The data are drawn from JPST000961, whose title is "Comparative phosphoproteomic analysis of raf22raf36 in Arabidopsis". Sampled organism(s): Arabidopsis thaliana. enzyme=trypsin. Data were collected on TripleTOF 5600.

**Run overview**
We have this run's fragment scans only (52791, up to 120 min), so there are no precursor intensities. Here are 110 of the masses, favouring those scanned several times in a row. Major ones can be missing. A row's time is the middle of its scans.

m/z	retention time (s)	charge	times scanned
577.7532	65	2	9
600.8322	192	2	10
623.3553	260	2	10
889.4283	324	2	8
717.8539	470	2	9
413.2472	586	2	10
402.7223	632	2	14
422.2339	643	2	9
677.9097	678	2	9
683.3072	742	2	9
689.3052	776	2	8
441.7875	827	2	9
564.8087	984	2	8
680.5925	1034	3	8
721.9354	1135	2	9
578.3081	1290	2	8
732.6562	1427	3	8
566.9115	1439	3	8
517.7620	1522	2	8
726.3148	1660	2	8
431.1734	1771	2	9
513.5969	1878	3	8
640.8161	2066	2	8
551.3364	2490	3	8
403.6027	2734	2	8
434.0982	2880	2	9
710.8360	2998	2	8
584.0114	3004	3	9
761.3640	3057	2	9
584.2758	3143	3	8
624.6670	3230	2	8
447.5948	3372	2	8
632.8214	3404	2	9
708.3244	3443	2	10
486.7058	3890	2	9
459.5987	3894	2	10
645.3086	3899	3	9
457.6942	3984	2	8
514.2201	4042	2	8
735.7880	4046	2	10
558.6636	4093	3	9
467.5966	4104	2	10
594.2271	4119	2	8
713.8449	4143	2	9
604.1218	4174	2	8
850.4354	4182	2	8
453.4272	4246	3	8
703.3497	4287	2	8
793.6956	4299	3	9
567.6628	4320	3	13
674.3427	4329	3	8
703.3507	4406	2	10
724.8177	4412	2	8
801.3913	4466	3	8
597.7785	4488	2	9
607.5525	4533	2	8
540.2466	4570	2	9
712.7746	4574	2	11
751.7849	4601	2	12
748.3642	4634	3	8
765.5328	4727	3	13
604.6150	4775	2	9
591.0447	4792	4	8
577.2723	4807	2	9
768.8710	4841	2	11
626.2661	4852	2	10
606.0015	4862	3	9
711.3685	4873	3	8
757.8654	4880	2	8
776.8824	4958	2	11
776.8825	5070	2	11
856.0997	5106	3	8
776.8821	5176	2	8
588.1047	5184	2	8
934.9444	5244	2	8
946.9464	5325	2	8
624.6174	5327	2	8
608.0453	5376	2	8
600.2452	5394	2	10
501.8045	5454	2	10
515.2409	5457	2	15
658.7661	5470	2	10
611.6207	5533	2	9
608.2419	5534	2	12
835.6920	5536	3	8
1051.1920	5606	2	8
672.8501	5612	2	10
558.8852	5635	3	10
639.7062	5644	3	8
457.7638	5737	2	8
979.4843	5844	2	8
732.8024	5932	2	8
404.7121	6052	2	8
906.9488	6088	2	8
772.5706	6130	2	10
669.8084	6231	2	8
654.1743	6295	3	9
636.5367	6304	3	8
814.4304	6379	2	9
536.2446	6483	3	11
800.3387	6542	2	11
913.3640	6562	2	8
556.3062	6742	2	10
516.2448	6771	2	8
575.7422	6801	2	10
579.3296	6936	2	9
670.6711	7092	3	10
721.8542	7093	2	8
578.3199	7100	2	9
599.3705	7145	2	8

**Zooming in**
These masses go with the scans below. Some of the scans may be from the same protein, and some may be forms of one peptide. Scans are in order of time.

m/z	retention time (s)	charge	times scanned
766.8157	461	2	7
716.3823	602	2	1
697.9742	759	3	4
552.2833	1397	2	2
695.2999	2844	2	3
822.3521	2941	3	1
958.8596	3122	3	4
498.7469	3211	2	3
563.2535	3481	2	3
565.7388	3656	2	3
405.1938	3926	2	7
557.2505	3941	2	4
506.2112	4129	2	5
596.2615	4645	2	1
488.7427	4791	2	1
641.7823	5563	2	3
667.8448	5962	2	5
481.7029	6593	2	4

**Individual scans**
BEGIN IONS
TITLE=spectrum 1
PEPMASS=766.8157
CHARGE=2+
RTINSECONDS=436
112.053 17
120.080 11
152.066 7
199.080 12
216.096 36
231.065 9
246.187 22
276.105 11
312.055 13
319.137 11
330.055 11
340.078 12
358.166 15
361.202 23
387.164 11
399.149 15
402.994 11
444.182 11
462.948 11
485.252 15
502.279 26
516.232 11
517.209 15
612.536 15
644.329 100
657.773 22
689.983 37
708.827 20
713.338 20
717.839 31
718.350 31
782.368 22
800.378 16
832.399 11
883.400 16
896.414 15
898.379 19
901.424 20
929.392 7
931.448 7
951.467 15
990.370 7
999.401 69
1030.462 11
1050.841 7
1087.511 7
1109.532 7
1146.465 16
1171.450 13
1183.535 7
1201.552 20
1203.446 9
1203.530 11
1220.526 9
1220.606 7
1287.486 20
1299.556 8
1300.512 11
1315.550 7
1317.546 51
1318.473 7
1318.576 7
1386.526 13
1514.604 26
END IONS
Labelled peaks: 120.080 is imm. F | 216.096 is b2 | 361.202 is y3 | 387.164 is b4 | 399.149 is int. PADD | 517.209 is b5-NH3 | 644.329 is y6 | 713.338 is y7-H3PO4 | 717.839 is parent-H3PO4 2+ | 800.378 is y8-H3PO4 | 901.424 is y9-H3PO4 | 999.401 is y9 | 1146.465 is y10 | 1300.512 is y12-NH3 | 1317.546 is y12 | 1386.526 is b13
Potential peptides:
* SQNGFTSS[Phospho]PADDVK [0.95]

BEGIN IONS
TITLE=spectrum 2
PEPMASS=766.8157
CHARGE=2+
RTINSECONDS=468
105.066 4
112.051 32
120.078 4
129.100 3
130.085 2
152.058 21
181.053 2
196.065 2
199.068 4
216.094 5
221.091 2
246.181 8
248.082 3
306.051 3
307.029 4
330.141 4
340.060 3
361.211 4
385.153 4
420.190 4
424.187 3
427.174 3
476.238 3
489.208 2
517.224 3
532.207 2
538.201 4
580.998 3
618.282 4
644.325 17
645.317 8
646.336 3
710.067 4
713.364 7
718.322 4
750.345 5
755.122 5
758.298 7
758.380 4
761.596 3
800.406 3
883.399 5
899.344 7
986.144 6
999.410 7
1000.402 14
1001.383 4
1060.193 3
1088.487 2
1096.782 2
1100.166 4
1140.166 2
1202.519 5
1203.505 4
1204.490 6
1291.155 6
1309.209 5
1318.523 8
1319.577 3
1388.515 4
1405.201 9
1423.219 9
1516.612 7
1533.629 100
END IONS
The same precursor as scan 1. Recurring here: that scan's y3, y6 and y9.
Labelled peaks: 130.085 is y1-NH3 | 199.068 is b2-NH3 | 246.181 is y2 | 330.141 is b3 | 361.211 is y3 | 476.238 is y4 | 644.325 is y6 | 713.364 is y7-H3PO4 | 758.298 is parent-NH3 2+ | 999.410 is y9 | 1203.505 is y11
Potential peptides:
* SQNGFTSS[Phospho]PADDVK [0.80]
* SQNGFT[Phospho]SSPADDVK [0.05]
The site of the modification is ambiguous.

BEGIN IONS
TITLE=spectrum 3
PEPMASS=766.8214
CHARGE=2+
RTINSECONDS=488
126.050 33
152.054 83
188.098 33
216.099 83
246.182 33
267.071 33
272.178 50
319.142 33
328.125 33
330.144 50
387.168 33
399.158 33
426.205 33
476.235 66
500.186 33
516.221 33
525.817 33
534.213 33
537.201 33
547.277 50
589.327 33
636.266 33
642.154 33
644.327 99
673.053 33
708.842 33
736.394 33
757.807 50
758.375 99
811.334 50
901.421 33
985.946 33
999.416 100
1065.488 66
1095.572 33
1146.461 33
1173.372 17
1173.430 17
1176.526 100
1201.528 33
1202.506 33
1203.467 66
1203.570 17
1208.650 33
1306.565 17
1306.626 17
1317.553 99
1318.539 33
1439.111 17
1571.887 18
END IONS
Same precursor as scan 1. Recurring here: that scan's b2, b4, y6, y9, y10 and y12.
Labelled peaks: 216.099 is b2 | 246.182 is y2 | 319.142 is int. NGF | 330.144 is b3 | 387.168 is b4 | 399.158 is int. PADD | 476.235 is y4 | 516.221 is b5-H2O | 547.277 is y5 | 644.327 is y6 | 757.807 is parent-H2O 2+ | 811.334 is y7 | 901.421 is y9-H3PO4 | 999.416 is y9 | 1146.461 is y10 | 1317.553 is y12
Potential peptides:
* SQNGFTSS[Phospho]PADDVK [0.75]
* SQNGFT[Phospho]SSPADDVK [0.05]
* SQNGFTS[Phospho]SPADDVK [0.05]
The site of the modification is ambiguous.

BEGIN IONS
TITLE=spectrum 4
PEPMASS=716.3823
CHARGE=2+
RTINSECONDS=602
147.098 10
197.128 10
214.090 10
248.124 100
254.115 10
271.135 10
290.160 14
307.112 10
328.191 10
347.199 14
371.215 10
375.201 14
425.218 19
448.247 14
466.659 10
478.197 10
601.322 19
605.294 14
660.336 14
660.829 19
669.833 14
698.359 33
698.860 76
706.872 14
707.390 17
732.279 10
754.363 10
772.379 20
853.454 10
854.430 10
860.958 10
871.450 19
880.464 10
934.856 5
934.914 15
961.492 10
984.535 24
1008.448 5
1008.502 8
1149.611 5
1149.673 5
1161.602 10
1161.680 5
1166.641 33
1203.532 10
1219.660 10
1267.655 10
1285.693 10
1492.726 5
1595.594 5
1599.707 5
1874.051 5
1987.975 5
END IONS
Labelled peaks: 248.124 is y2 | 254.115 is b3-NH3 | 271.135 is b3 | 347.199 is y3 | 425.218 is b5-H2O | 448.247 is y4 | 707.390 is parent-H2O 2+ | 754.363 is b8-H2O | 772.379 is b8 | 853.454 is b9-H2O | 854.430 is b9-NH3 | 871.450 is b9 | 984.535 is b10 | 1166.641 is b12-H2O | 1285.693 is b13
Potential peptides:
* NGVTATDLVLTVTQ [0.90]

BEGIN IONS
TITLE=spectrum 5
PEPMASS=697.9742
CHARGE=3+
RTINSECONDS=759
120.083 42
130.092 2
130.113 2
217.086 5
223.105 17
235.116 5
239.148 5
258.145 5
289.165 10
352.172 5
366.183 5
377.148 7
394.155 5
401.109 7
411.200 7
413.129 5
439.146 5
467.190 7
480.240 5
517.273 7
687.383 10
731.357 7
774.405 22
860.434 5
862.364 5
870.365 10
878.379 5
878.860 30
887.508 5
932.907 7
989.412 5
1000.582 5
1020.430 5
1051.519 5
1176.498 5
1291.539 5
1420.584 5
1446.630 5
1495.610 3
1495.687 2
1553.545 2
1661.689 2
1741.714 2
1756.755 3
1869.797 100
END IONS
Labelled peaks: 120.083 is imm. F | 223.105 is y2 | 258.145 is b4 2+ | 366.183 is b6 2+ | 467.190 is int. DFGF | 731.357 is b6 | 878.860 is b15 2+ | 1420.584 is b12-NH3 | 1869.797 is b16
Potential peptides:
* KKEESEEEEGDFGFDLFG [0.60]

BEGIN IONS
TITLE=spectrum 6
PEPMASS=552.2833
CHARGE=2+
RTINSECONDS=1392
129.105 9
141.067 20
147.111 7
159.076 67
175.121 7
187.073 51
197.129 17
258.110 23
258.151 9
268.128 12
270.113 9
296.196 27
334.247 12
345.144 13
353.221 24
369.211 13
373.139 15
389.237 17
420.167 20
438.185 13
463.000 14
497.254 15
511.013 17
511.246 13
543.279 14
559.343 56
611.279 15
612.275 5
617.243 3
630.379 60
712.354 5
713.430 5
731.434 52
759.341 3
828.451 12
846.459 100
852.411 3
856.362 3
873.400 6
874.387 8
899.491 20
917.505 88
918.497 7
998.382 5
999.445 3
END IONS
Labelled peaks: 147.111 is y1 | 159.076 is a2 | 187.073 is b2 | 258.110 is b3 | 345.144 is a4 | 373.139 is b4 | 389.237 is y3 | 543.279 is parent-H2O 2+ | 559.343 is y5 | 630.379 is y6 | 713.430 is y7-H2O | 731.434 is y7 | 828.451 is y8-H2O | 846.459 is y8 | 899.491 is y9-H2O | 917.505 is y9
Potential peptides:
* DAADTAGLLEK [0.99]

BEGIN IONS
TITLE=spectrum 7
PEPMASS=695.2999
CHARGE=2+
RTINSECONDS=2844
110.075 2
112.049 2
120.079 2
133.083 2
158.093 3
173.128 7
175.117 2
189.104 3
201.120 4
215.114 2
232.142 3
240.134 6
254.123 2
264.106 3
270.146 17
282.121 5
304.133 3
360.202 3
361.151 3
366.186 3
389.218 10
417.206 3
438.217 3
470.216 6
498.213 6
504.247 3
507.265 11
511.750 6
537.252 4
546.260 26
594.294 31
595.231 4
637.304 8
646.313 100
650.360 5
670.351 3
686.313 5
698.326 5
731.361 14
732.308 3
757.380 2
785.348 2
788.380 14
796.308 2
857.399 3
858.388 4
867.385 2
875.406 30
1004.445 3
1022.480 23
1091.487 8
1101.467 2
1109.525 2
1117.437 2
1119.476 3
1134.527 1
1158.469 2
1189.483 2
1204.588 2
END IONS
Labelled peaks: 120.079 is imm. F | 158.093 is y1-NH3 | 173.128 is a2 | 175.117 is y1 | 201.120 is b2 | 215.114 is y2-NH3 | 232.142 is y2 | 270.146 is b3-H3PO4 | 282.121 is int. SGH | 360.202 is y3 | 366.186 is y6 2+ | 417.206 is b4-H3PO4 | 438.217 is y8 2+ | 504.247 is b5-H3PO4 | 507.265 is y4 | 511.750 is y9 2+ | 546.260 is y10-H3PO4 2+ | 594.294 is y5 | 646.313 is parent-H3PO4 2+ | 698.326 is b7-H3PO4 | 731.361 is y6 | 785.348 is b8-H3PO4 | 788.380 is y7 | 796.308 is b7 | 857.399 is y8-H2O | 858.388 is y8-NH3 | 875.406 is y8 | 1022.480 is y9 | 1091.487 is y10-H3PO4 | 1158.469 is b10 | 1189.483 is y10 | 1204.588 is y11-H3PO4
Potential peptides:
* SLS[Phospho]FSGHSFQGR [0.99]

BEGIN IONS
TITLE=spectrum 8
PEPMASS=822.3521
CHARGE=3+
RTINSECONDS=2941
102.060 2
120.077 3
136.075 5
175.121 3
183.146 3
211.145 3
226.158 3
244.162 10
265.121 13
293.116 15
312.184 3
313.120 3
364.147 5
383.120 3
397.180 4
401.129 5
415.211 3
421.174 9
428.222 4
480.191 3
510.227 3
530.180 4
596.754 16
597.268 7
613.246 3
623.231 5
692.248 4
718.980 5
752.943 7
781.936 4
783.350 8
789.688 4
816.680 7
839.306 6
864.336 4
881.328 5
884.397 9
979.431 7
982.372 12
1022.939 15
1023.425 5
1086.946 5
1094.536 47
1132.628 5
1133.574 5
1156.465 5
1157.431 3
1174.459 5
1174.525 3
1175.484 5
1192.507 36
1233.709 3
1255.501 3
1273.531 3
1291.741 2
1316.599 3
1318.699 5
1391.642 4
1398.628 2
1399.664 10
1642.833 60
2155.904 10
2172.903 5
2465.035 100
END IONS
Labelled peaks: 136.075 is imm. Y | 175.121 is y1 | 211.145 is int. PL | 265.121 is a2 | 293.116 is b2 | 421.174 is b3 | 596.754 is y10 2+ | 623.231 is b5 | 692.248 is b6-H2O | 783.350 is y7-H3PO4 | 789.688 is parent-H3PO4 3+ | 816.680 is parent-NH3 3+ | 839.306 is b7 | 881.328 is y7 | 884.397 is y8-H3PO4 | 979.431 is y17 2+ | 982.372 is y8 | 1022.939 is y18 2+ | 1086.946 is y19 2+ | 1094.536 is y10-H3PO4 | 1156.465 is b10-H2O | 1157.431 is b10-NH3 | 1174.459 is b10 | 1175.484 is y10-NH3 | 1192.507 is y10 | 1255.501 is b11-H2O | 1273.531 is b11 | 2155.904 is y19-NH3 | 2172.903 is y19 | 2465.035 is parent
Potential peptides:
* YEQSDSEFSTVPLTSSNS[Phospho]NHR [0.45]
* YEQSDSEFSTVPLTSS[Phospho]NSNHR [0.25]
* YEQSDSEFSTVPLTS[Phospho]SNSNHR [0.15]
The site of the modification is ambiguous.

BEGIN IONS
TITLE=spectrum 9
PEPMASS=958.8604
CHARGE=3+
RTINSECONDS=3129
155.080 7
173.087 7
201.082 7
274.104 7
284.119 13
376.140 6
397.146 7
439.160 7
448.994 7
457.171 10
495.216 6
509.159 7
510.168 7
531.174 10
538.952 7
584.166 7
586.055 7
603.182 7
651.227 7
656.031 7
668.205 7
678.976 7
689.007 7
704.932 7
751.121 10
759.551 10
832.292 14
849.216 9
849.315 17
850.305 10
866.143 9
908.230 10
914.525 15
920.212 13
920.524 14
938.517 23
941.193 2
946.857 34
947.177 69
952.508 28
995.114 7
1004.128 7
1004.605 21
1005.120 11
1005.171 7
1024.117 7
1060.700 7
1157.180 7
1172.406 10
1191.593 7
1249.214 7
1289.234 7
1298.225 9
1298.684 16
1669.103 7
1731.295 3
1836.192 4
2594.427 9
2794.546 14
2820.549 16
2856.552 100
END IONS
Labelled peaks: nothing assigned
Potential peptides: unassigned

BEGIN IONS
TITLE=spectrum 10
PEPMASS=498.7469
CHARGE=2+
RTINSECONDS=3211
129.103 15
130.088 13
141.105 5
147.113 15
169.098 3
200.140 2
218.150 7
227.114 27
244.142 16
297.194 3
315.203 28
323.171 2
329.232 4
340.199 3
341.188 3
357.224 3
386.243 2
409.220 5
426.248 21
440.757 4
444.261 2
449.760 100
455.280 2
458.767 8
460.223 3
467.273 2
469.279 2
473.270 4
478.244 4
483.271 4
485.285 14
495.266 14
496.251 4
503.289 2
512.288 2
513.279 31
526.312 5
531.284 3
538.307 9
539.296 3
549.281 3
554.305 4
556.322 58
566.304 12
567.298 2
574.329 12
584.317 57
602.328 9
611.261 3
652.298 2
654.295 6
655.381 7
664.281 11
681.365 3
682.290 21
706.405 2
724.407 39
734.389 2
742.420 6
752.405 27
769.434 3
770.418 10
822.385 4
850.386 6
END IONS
Labelled peaks: 129.103 is y1-H2O | 130.088 is y1-NH3 | 147.113 is y1 | 169.098 is int. AP | 200.140 is y2-H2O | 218.150 is y2 | 227.114 is b2-NH3 | 244.142 is b2 | 297.194 is y3-H2O | 315.203 is y3 | 329.232 is a3 | 340.199 is b3-NH3 | 341.188 is b7-H3PO4 2+ | 357.224 is b3 | 386.243 is y4 | 426.248 is b4-H3PO4 | 449.760 is parent-H3PO4 2+ | 473.270 is y5 | 513.279 is b5-H3PO4 | 584.317 is b6-H3PO4 | 611.261 is b5 | 654.295 is a6 | 655.381 is y7-H3PO4 | 664.281 is b6-H2O | 681.365 is b7-H3PO4 | 682.290 is b6 | 752.405 is b8-H3PO4 | 822.385 is a8 | 850.386 is b8
Potential peptides:
* SRLS[Phospho]SAPAK [0.90]
* SRLSS[Phospho]APAK [0.10]
The site of the modification is ambiguous.

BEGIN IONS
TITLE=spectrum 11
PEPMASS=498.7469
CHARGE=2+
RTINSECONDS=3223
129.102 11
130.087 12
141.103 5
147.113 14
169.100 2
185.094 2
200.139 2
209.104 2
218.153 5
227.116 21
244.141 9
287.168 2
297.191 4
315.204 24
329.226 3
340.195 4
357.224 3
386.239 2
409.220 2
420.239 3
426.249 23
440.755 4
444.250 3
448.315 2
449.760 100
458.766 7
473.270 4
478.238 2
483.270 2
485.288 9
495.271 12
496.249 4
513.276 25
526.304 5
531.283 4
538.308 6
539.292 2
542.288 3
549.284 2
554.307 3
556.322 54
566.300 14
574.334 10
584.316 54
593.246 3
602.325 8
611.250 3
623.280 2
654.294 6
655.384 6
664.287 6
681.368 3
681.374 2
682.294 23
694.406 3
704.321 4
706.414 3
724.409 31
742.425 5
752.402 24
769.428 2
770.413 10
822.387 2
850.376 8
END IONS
The same precursor as scan 10 and at about the same time. The peaks in common include scan 10's b5, b6, b8, y1, y2, y3, y4 and y5.
Labelled peaks: 129.102 is y1-H2O | 130.087 is y1-NH3 | 147.113 is y1 | 200.139 is y2-H2O | 218.153 is y2 | 227.116 is b2-NH3 | 244.141 is b2 | 297.191 is y3-H2O | 315.204 is y3 | 329.226 is a3 | 340.195 is b3-NH3 | 357.224 is b3 | 386.239 is y4 | 426.249 is b4-H3PO4 | 449.760 is parent-H3PO4 2+ | 473.270 is y5 | 513.276 is b5-H3PO4 | 542.288 is y6-H3PO4 | 584.316 is b6-H3PO4 | 593.246 is b5-H2O | 611.250 is b5 | 654.294 is a6 | 655.384 is y7-H3PO4 | 664.287 is b6-H2O | 681.368 is b7-H3PO4 | 682.294 is b6 | 752.402 is b8-H3PO4 | 822.387 is a8 | 850.376 is b8
Potential peptides:
* SRLS[Phospho]SAPAK [0.95]
* SRLSS[Phospho]APAK [0.05]
The site of the modification is ambiguous.

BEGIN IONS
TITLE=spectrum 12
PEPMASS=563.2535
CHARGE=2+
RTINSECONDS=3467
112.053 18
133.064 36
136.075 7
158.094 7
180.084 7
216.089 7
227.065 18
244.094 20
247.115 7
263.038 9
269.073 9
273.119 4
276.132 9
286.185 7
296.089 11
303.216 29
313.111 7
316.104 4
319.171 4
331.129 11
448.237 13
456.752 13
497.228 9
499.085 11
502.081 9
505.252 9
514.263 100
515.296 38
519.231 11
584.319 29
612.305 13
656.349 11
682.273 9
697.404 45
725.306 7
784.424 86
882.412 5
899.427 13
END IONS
Labelled peaks: 227.065 is b2-NH3 | 244.094 is b2 | 286.185 is y2-NH3 | 303.216 is y2 | 331.129 is b3 | 456.752 is y8-H3PO4 2+ | 497.228 is y8-NH3 2+ | 514.263 is parent-H3PO4 2+ | 515.296 is y4 | 584.319 is y5-H3PO4 | 697.404 is y6-H3PO4 | 882.412 is y7
Potential peptides:
* DQSLS[Phospho]PDRK [0.90]

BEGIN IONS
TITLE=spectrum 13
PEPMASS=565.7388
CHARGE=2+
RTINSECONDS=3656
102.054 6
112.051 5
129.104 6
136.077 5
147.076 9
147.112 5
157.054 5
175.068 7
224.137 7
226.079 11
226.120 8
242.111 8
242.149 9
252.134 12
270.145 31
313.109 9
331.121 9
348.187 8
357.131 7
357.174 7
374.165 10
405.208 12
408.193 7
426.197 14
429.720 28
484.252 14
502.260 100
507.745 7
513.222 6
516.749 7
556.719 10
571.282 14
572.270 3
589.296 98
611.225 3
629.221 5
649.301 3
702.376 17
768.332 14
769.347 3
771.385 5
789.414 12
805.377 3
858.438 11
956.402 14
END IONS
Labelled peaks: 147.076 is a2 | 147.112 is y1 | 175.068 is b2 | 242.111 is int. SPG | 331.121 is b4-H3PO4 | 348.187 is y3 | 405.208 is y4 | 429.720 is y9-H3PO4 2+ | 484.252 is y5-H2O | 502.260 is y5 | 513.222 is y10-H2O 2+ | 516.749 is parent-H3PO4 2+ | 571.282 is y6-H2O | 572.270 is y6-NH3 | 589.296 is y6 | 629.221 is b6 | 702.376 is y7 | 771.385 is y8-H2O | 789.414 is y8 | 858.438 is y9-H3PO4 | 956.402 is y9
Potential peptides:
* SSS[Phospho]SLSPGSNK [0.70]
* SSSS[Phospho]LSPGSNK [0.30]
The site of the modification is ambiguous.

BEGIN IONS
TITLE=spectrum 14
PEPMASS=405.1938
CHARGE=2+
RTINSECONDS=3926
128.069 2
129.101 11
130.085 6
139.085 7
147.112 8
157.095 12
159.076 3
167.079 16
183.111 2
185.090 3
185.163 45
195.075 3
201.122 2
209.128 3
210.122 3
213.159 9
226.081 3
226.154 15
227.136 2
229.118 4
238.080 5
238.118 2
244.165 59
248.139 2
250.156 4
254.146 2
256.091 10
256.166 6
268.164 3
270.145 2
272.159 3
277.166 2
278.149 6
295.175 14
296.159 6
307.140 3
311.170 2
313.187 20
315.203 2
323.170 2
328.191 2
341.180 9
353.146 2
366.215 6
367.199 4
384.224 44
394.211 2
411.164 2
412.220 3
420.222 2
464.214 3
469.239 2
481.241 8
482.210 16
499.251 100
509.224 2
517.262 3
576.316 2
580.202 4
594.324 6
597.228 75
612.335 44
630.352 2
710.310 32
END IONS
Labelled peaks: 129.101 is y1-H2O | 130.085 is y1-NH3 | 147.112 is y1 | 185.163 is a2 | 201.122 is int. ID-CO | 213.159 is b2 | 226.154 is y2-H2O | 227.136 is y2-NH3 | 229.118 is int. ID | 244.165 is y2 | 313.187 is y3-H3PO4 | 328.191 is b3 | 384.224 is y4-H3PO4 | 411.164 is y3 | 499.251 is y5-H3PO4 | 580.202 is y5-NH3 | 597.228 is y5 | 612.335 is y6-H3PO4 | 710.310 is y6
Potential peptides:
* VIDAS[Phospho]PK [0.99]

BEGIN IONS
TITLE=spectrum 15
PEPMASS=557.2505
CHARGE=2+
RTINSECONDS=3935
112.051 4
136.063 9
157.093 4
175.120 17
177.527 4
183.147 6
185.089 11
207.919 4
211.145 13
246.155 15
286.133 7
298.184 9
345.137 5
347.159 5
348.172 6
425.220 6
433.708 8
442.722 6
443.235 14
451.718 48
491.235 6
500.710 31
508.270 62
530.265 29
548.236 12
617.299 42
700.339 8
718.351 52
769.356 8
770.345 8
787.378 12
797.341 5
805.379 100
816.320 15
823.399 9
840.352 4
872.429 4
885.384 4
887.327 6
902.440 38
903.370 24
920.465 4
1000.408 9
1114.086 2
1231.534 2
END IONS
Labelled peaks: 175.120 is y1 | 183.147 is a2 | 211.145 is b2 | 246.155 is y2 | 443.235 is y4-H3PO4 | 451.718 is y9-H3PO4 2+ | 500.710 is y9 2+ | 508.270 is parent-H3PO4 2+ | 530.265 is y5-H3PO4 | 548.236 is parent-H2O 2+ | 617.299 is y6-H3PO4 | 718.351 is y7-H3PO4 | 805.379 is y8-H3PO4 | 816.320 is y7 | 902.440 is y9-H3PO4 | 903.370 is y8 | 1000.408 is y9
Potential peptides:
* IPSTSSQS[Phospho]AR [0.75]
* IPSTSS[Phospho]QSAR [0.20]
The site of the modification is ambiguous.

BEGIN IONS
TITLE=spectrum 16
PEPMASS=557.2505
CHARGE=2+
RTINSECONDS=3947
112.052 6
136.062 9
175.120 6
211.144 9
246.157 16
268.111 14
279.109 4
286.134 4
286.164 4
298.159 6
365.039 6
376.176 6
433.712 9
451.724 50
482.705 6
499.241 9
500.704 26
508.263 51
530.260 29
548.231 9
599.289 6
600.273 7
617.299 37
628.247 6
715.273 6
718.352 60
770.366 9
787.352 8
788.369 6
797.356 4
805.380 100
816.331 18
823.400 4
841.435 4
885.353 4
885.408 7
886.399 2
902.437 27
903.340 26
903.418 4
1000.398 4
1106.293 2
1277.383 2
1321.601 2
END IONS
Labelled peaks: 175.120 is y1 | 211.144 is b2 | 246.157 is y2 | 451.724 is y9-H3PO4 2+ | 500.704 is y9 2+ | 508.263 is parent-H3PO4 2+ | 530.260 is y5-H3PO4 | 617.299 is y6-H3PO4 | 628.247 is y5 | 715.273 is y6 | 718.352 is y7-H3PO4 | 770.366 is b8-H3PO4 | 805.380 is y8-H3PO4 | 816.331 is y7 | 885.353 is y8-H2O | 902.437 is y9-H3PO4 | 903.340 is y8 | 1000.398 is y9
Potential peptides:
* IPSTSSQS[Phospho]AR [0.60]
* IPSTSS[Phospho]QSAR [0.40]
The site of the modification is ambiguous.

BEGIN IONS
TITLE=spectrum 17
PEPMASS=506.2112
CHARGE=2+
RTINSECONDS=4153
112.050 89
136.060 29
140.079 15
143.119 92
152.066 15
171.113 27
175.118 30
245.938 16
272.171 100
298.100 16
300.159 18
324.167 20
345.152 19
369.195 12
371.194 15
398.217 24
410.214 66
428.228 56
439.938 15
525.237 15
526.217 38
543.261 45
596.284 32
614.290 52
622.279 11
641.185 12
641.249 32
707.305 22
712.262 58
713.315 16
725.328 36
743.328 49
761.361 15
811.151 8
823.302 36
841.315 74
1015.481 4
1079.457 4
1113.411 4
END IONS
Labelled peaks: 143.119 is a2 | 171.113 is b2 | 175.118 is y1 | 272.171 is y2 | 300.159 is b3 | 371.194 is b4 | 428.228 is y4-H3PO4 | 543.261 is y5-H3PO4 | 614.290 is y6-H3PO4 | 712.262 is y6 | 743.328 is y7-H3PO4 | 823.302 is y7-H2O | 841.315 is y7
Potential peptides:
* GIEADSS[Phospho]PR [0.80]
* GIEADS[Phospho]SPR [0.15]
The site of the modification is ambiguous.

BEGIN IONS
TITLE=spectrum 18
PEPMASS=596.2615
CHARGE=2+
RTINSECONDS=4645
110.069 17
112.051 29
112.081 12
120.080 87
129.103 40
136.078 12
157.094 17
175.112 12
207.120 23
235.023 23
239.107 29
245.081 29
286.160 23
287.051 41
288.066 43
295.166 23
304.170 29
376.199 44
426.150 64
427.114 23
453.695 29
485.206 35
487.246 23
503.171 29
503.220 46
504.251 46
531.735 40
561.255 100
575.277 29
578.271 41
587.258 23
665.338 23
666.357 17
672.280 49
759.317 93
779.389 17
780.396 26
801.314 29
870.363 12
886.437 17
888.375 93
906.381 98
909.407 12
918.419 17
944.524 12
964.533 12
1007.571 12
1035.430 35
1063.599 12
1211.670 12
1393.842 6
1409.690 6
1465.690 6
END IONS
Labelled peaks: nothing assigned
Potential peptides: unidentified

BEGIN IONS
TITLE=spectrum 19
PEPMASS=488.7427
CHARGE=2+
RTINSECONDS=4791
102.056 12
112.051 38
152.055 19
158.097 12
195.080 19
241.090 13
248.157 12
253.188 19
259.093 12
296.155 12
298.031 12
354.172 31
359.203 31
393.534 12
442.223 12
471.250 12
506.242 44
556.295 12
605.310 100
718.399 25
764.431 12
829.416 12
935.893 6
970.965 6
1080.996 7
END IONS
Labelled peaks: 102.056 is a1 | 248.157 is y2 | 259.093 is b2 | 354.172 is b3-H2O | 471.250 is b4 | 506.242 is y4 | 605.310 is y5 | 718.399 is y6 | 829.416 is y7-H2O
Potential peptides:
* EEIVEETK [0.55]

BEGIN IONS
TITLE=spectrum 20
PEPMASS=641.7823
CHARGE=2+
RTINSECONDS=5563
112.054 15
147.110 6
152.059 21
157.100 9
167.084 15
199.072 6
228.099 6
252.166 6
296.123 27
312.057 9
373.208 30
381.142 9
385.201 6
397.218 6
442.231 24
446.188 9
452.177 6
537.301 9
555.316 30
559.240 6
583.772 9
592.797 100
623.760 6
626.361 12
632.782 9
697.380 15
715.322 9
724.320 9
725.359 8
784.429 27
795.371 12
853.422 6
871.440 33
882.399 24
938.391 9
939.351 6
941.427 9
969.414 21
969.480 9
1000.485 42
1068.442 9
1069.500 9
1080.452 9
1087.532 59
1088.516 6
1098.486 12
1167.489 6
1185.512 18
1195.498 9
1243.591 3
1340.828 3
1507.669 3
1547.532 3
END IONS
Labelled peaks: 147.110 is y1 | 157.100 is a2 | 167.084 is b2-H2O | 296.123 is b3-H2O | 373.208 is y3 | 442.231 is y4-H3PO4 | 555.316 is y5-H3PO4 | 559.240 is b6 | 592.797 is parent-H3PO4 2+ | 626.361 is y6-H3PO4 | 632.782 is parent-H2O 2+ | 697.380 is y7-H3PO4 | 724.320 is y6 | 725.359 is b8-H2O | 784.429 is y8-H3PO4 | 795.371 is y7 | 871.440 is y9-H3PO4 | 882.399 is y8 | 969.414 is y9 | 1000.485 is y10-H3PO4 | 1080.452 is y10-H2O | 1087.532 is y11-H3PO4 | 1098.486 is y10 | 1167.489 is y11-H2O | 1185.512 is y11
Potential peptides:
* PSESSAALS[Phospho]PEK [0.99]

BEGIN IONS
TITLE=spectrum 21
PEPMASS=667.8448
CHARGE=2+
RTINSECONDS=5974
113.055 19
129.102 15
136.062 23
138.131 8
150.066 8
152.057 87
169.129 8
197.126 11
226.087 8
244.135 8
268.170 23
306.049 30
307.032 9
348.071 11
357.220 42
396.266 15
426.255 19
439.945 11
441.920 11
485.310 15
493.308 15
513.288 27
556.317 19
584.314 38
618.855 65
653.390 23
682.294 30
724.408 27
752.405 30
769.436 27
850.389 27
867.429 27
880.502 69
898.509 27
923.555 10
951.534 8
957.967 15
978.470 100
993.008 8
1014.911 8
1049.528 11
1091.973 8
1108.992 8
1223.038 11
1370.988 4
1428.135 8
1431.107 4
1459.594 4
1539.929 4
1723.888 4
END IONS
Relative to scan 10, this peptide measures about 338.20 Da heavier. Recurring here: scan 10's b6 and b8. Moved by the same mass: scan 10's y1 to 485.310 (y5 here), y3 to 653.390 (y7 here).
Labelled peaks: 357.220 is y4 | 396.266 is int. AKPV | 485.310 is y5 | 584.314 is b6-H3PO4 | 618.855 is parent-H3PO4 2+ | 653.390 is y7 | 682.294 is b6 | 752.405 is b8-H3PO4 | 850.389 is b8 | 880.502 is b9-H3PO4 | 898.509 is y10 | 978.470 is b9
Potential peptides:
* S[Phospho]RLSSAPAKPVAA [0.90]

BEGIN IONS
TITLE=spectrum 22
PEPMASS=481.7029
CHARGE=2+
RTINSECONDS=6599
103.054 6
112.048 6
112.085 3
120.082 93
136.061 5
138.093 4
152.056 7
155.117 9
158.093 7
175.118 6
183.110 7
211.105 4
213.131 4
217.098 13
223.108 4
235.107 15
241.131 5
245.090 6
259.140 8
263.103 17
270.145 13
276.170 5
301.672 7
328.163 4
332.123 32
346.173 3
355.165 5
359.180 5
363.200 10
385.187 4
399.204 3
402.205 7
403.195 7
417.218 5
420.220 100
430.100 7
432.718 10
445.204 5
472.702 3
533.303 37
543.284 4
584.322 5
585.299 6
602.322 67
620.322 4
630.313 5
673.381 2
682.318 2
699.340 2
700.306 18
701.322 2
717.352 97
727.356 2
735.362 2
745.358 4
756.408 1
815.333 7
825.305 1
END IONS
Labelled peaks: 120.082 is imm. F | 158.093 is y1-NH3 | 175.118 is y1 | 235.107 is a2 | 245.090 is b2-H2O | 259.140 is y2-NH3 | 263.103 is b2 | 276.170 is y2 | 301.672 is y6-H3PO4 2+ | 332.123 is b3-H3PO4 | 346.173 is y3-NH3 | 359.180 is y7-H3PO4 2+ | 363.200 is y3 | 402.205 is y4-H2O | 403.195 is y4-NH3 | 420.220 is y4 | 430.100 is b3 | 432.718 is parent-H3PO4 2+ | 445.204 is b4-H3PO4 | 472.702 is parent-H2O 2+ | 533.303 is y5 | 602.322 is y6-H3PO4 | 700.306 is y6 | 717.352 is y7-H3PO4 | 815.333 is y7
Potential peptides:
* FDS[Phospho]IGSTR [0.99]

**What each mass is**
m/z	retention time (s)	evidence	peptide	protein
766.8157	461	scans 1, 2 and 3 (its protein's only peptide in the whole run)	SQNGFTSS[Phospho]PADDVK	EBS (rests on one peptide)
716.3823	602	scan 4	NGVTATDLVLTVTQ	ACO3
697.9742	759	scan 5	KKEESEEEEGDFGFDLFG (uncertain)	RPP3B (or a close relative), if the peptide is right
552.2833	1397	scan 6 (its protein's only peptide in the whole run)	DAADTAGLLEK	RANBP1A (rests on one peptide)
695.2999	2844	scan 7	SLS[Phospho]FSGHSFQGR	CBSCBSPB4
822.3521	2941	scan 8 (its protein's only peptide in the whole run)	YEQSDSEFSTVPLTSSNS[Phospho]NHR (site uncertain)	GC4 (rests on one peptide)
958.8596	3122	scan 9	unassigned	-
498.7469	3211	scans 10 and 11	SRLS[Phospho]SAPAK (site uncertain)	RPS6B
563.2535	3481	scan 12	DQSLS[Phospho]PDRK	RS2Z32
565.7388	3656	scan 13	SSS[Phospho]SLSPGSNK (site uncertain)	Uncharacterized protein At2g25800 (O82317)
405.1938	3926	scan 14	VIDAS[Phospho]PK	RS2Z32
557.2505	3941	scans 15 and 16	IPSTSSQS[Phospho]AR (site uncertain)	At4g12770 (or a close relative)
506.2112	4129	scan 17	GIEADSS[Phospho]PR (site uncertain)	Calcium-binding EF hand family protein (A0A654ECX6)
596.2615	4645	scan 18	unassigned	-
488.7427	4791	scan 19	EEIVEETK (uncertain)	PCAP1, if the peptide is right
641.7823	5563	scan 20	PSESSAALS[Phospho]PEK	Neurofilament protein-like protein (F4J9K9)
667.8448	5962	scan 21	S[Phospho]RLSSAPAKPVAA	RPS6B
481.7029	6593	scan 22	FDS[Phospho]IGSTR	Calcium-binding EF hand family protein (A0A654ECX6)

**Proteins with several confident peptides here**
- Scans 10, 11 and 21: 2 peptides of Small ribosomal subunit protein eS6y (RPS6B, P51430). These scans cover residues 237-249 of its 249 residues.
- Scans 12 and 14: 2 peptides of Serine/arginine-rich splicing factor RS2Z32 (RS2Z32, Q9FYB7). These scans cover residues 212-227 of its 284 residues.
- Scans 17 and 22: 2 peptides of Calcium-binding EF hand family protein (AN1_LOCUS2300, A0A654ECX6). These scans cover residues 891-899 and 1200-1207 of its 1248 residues.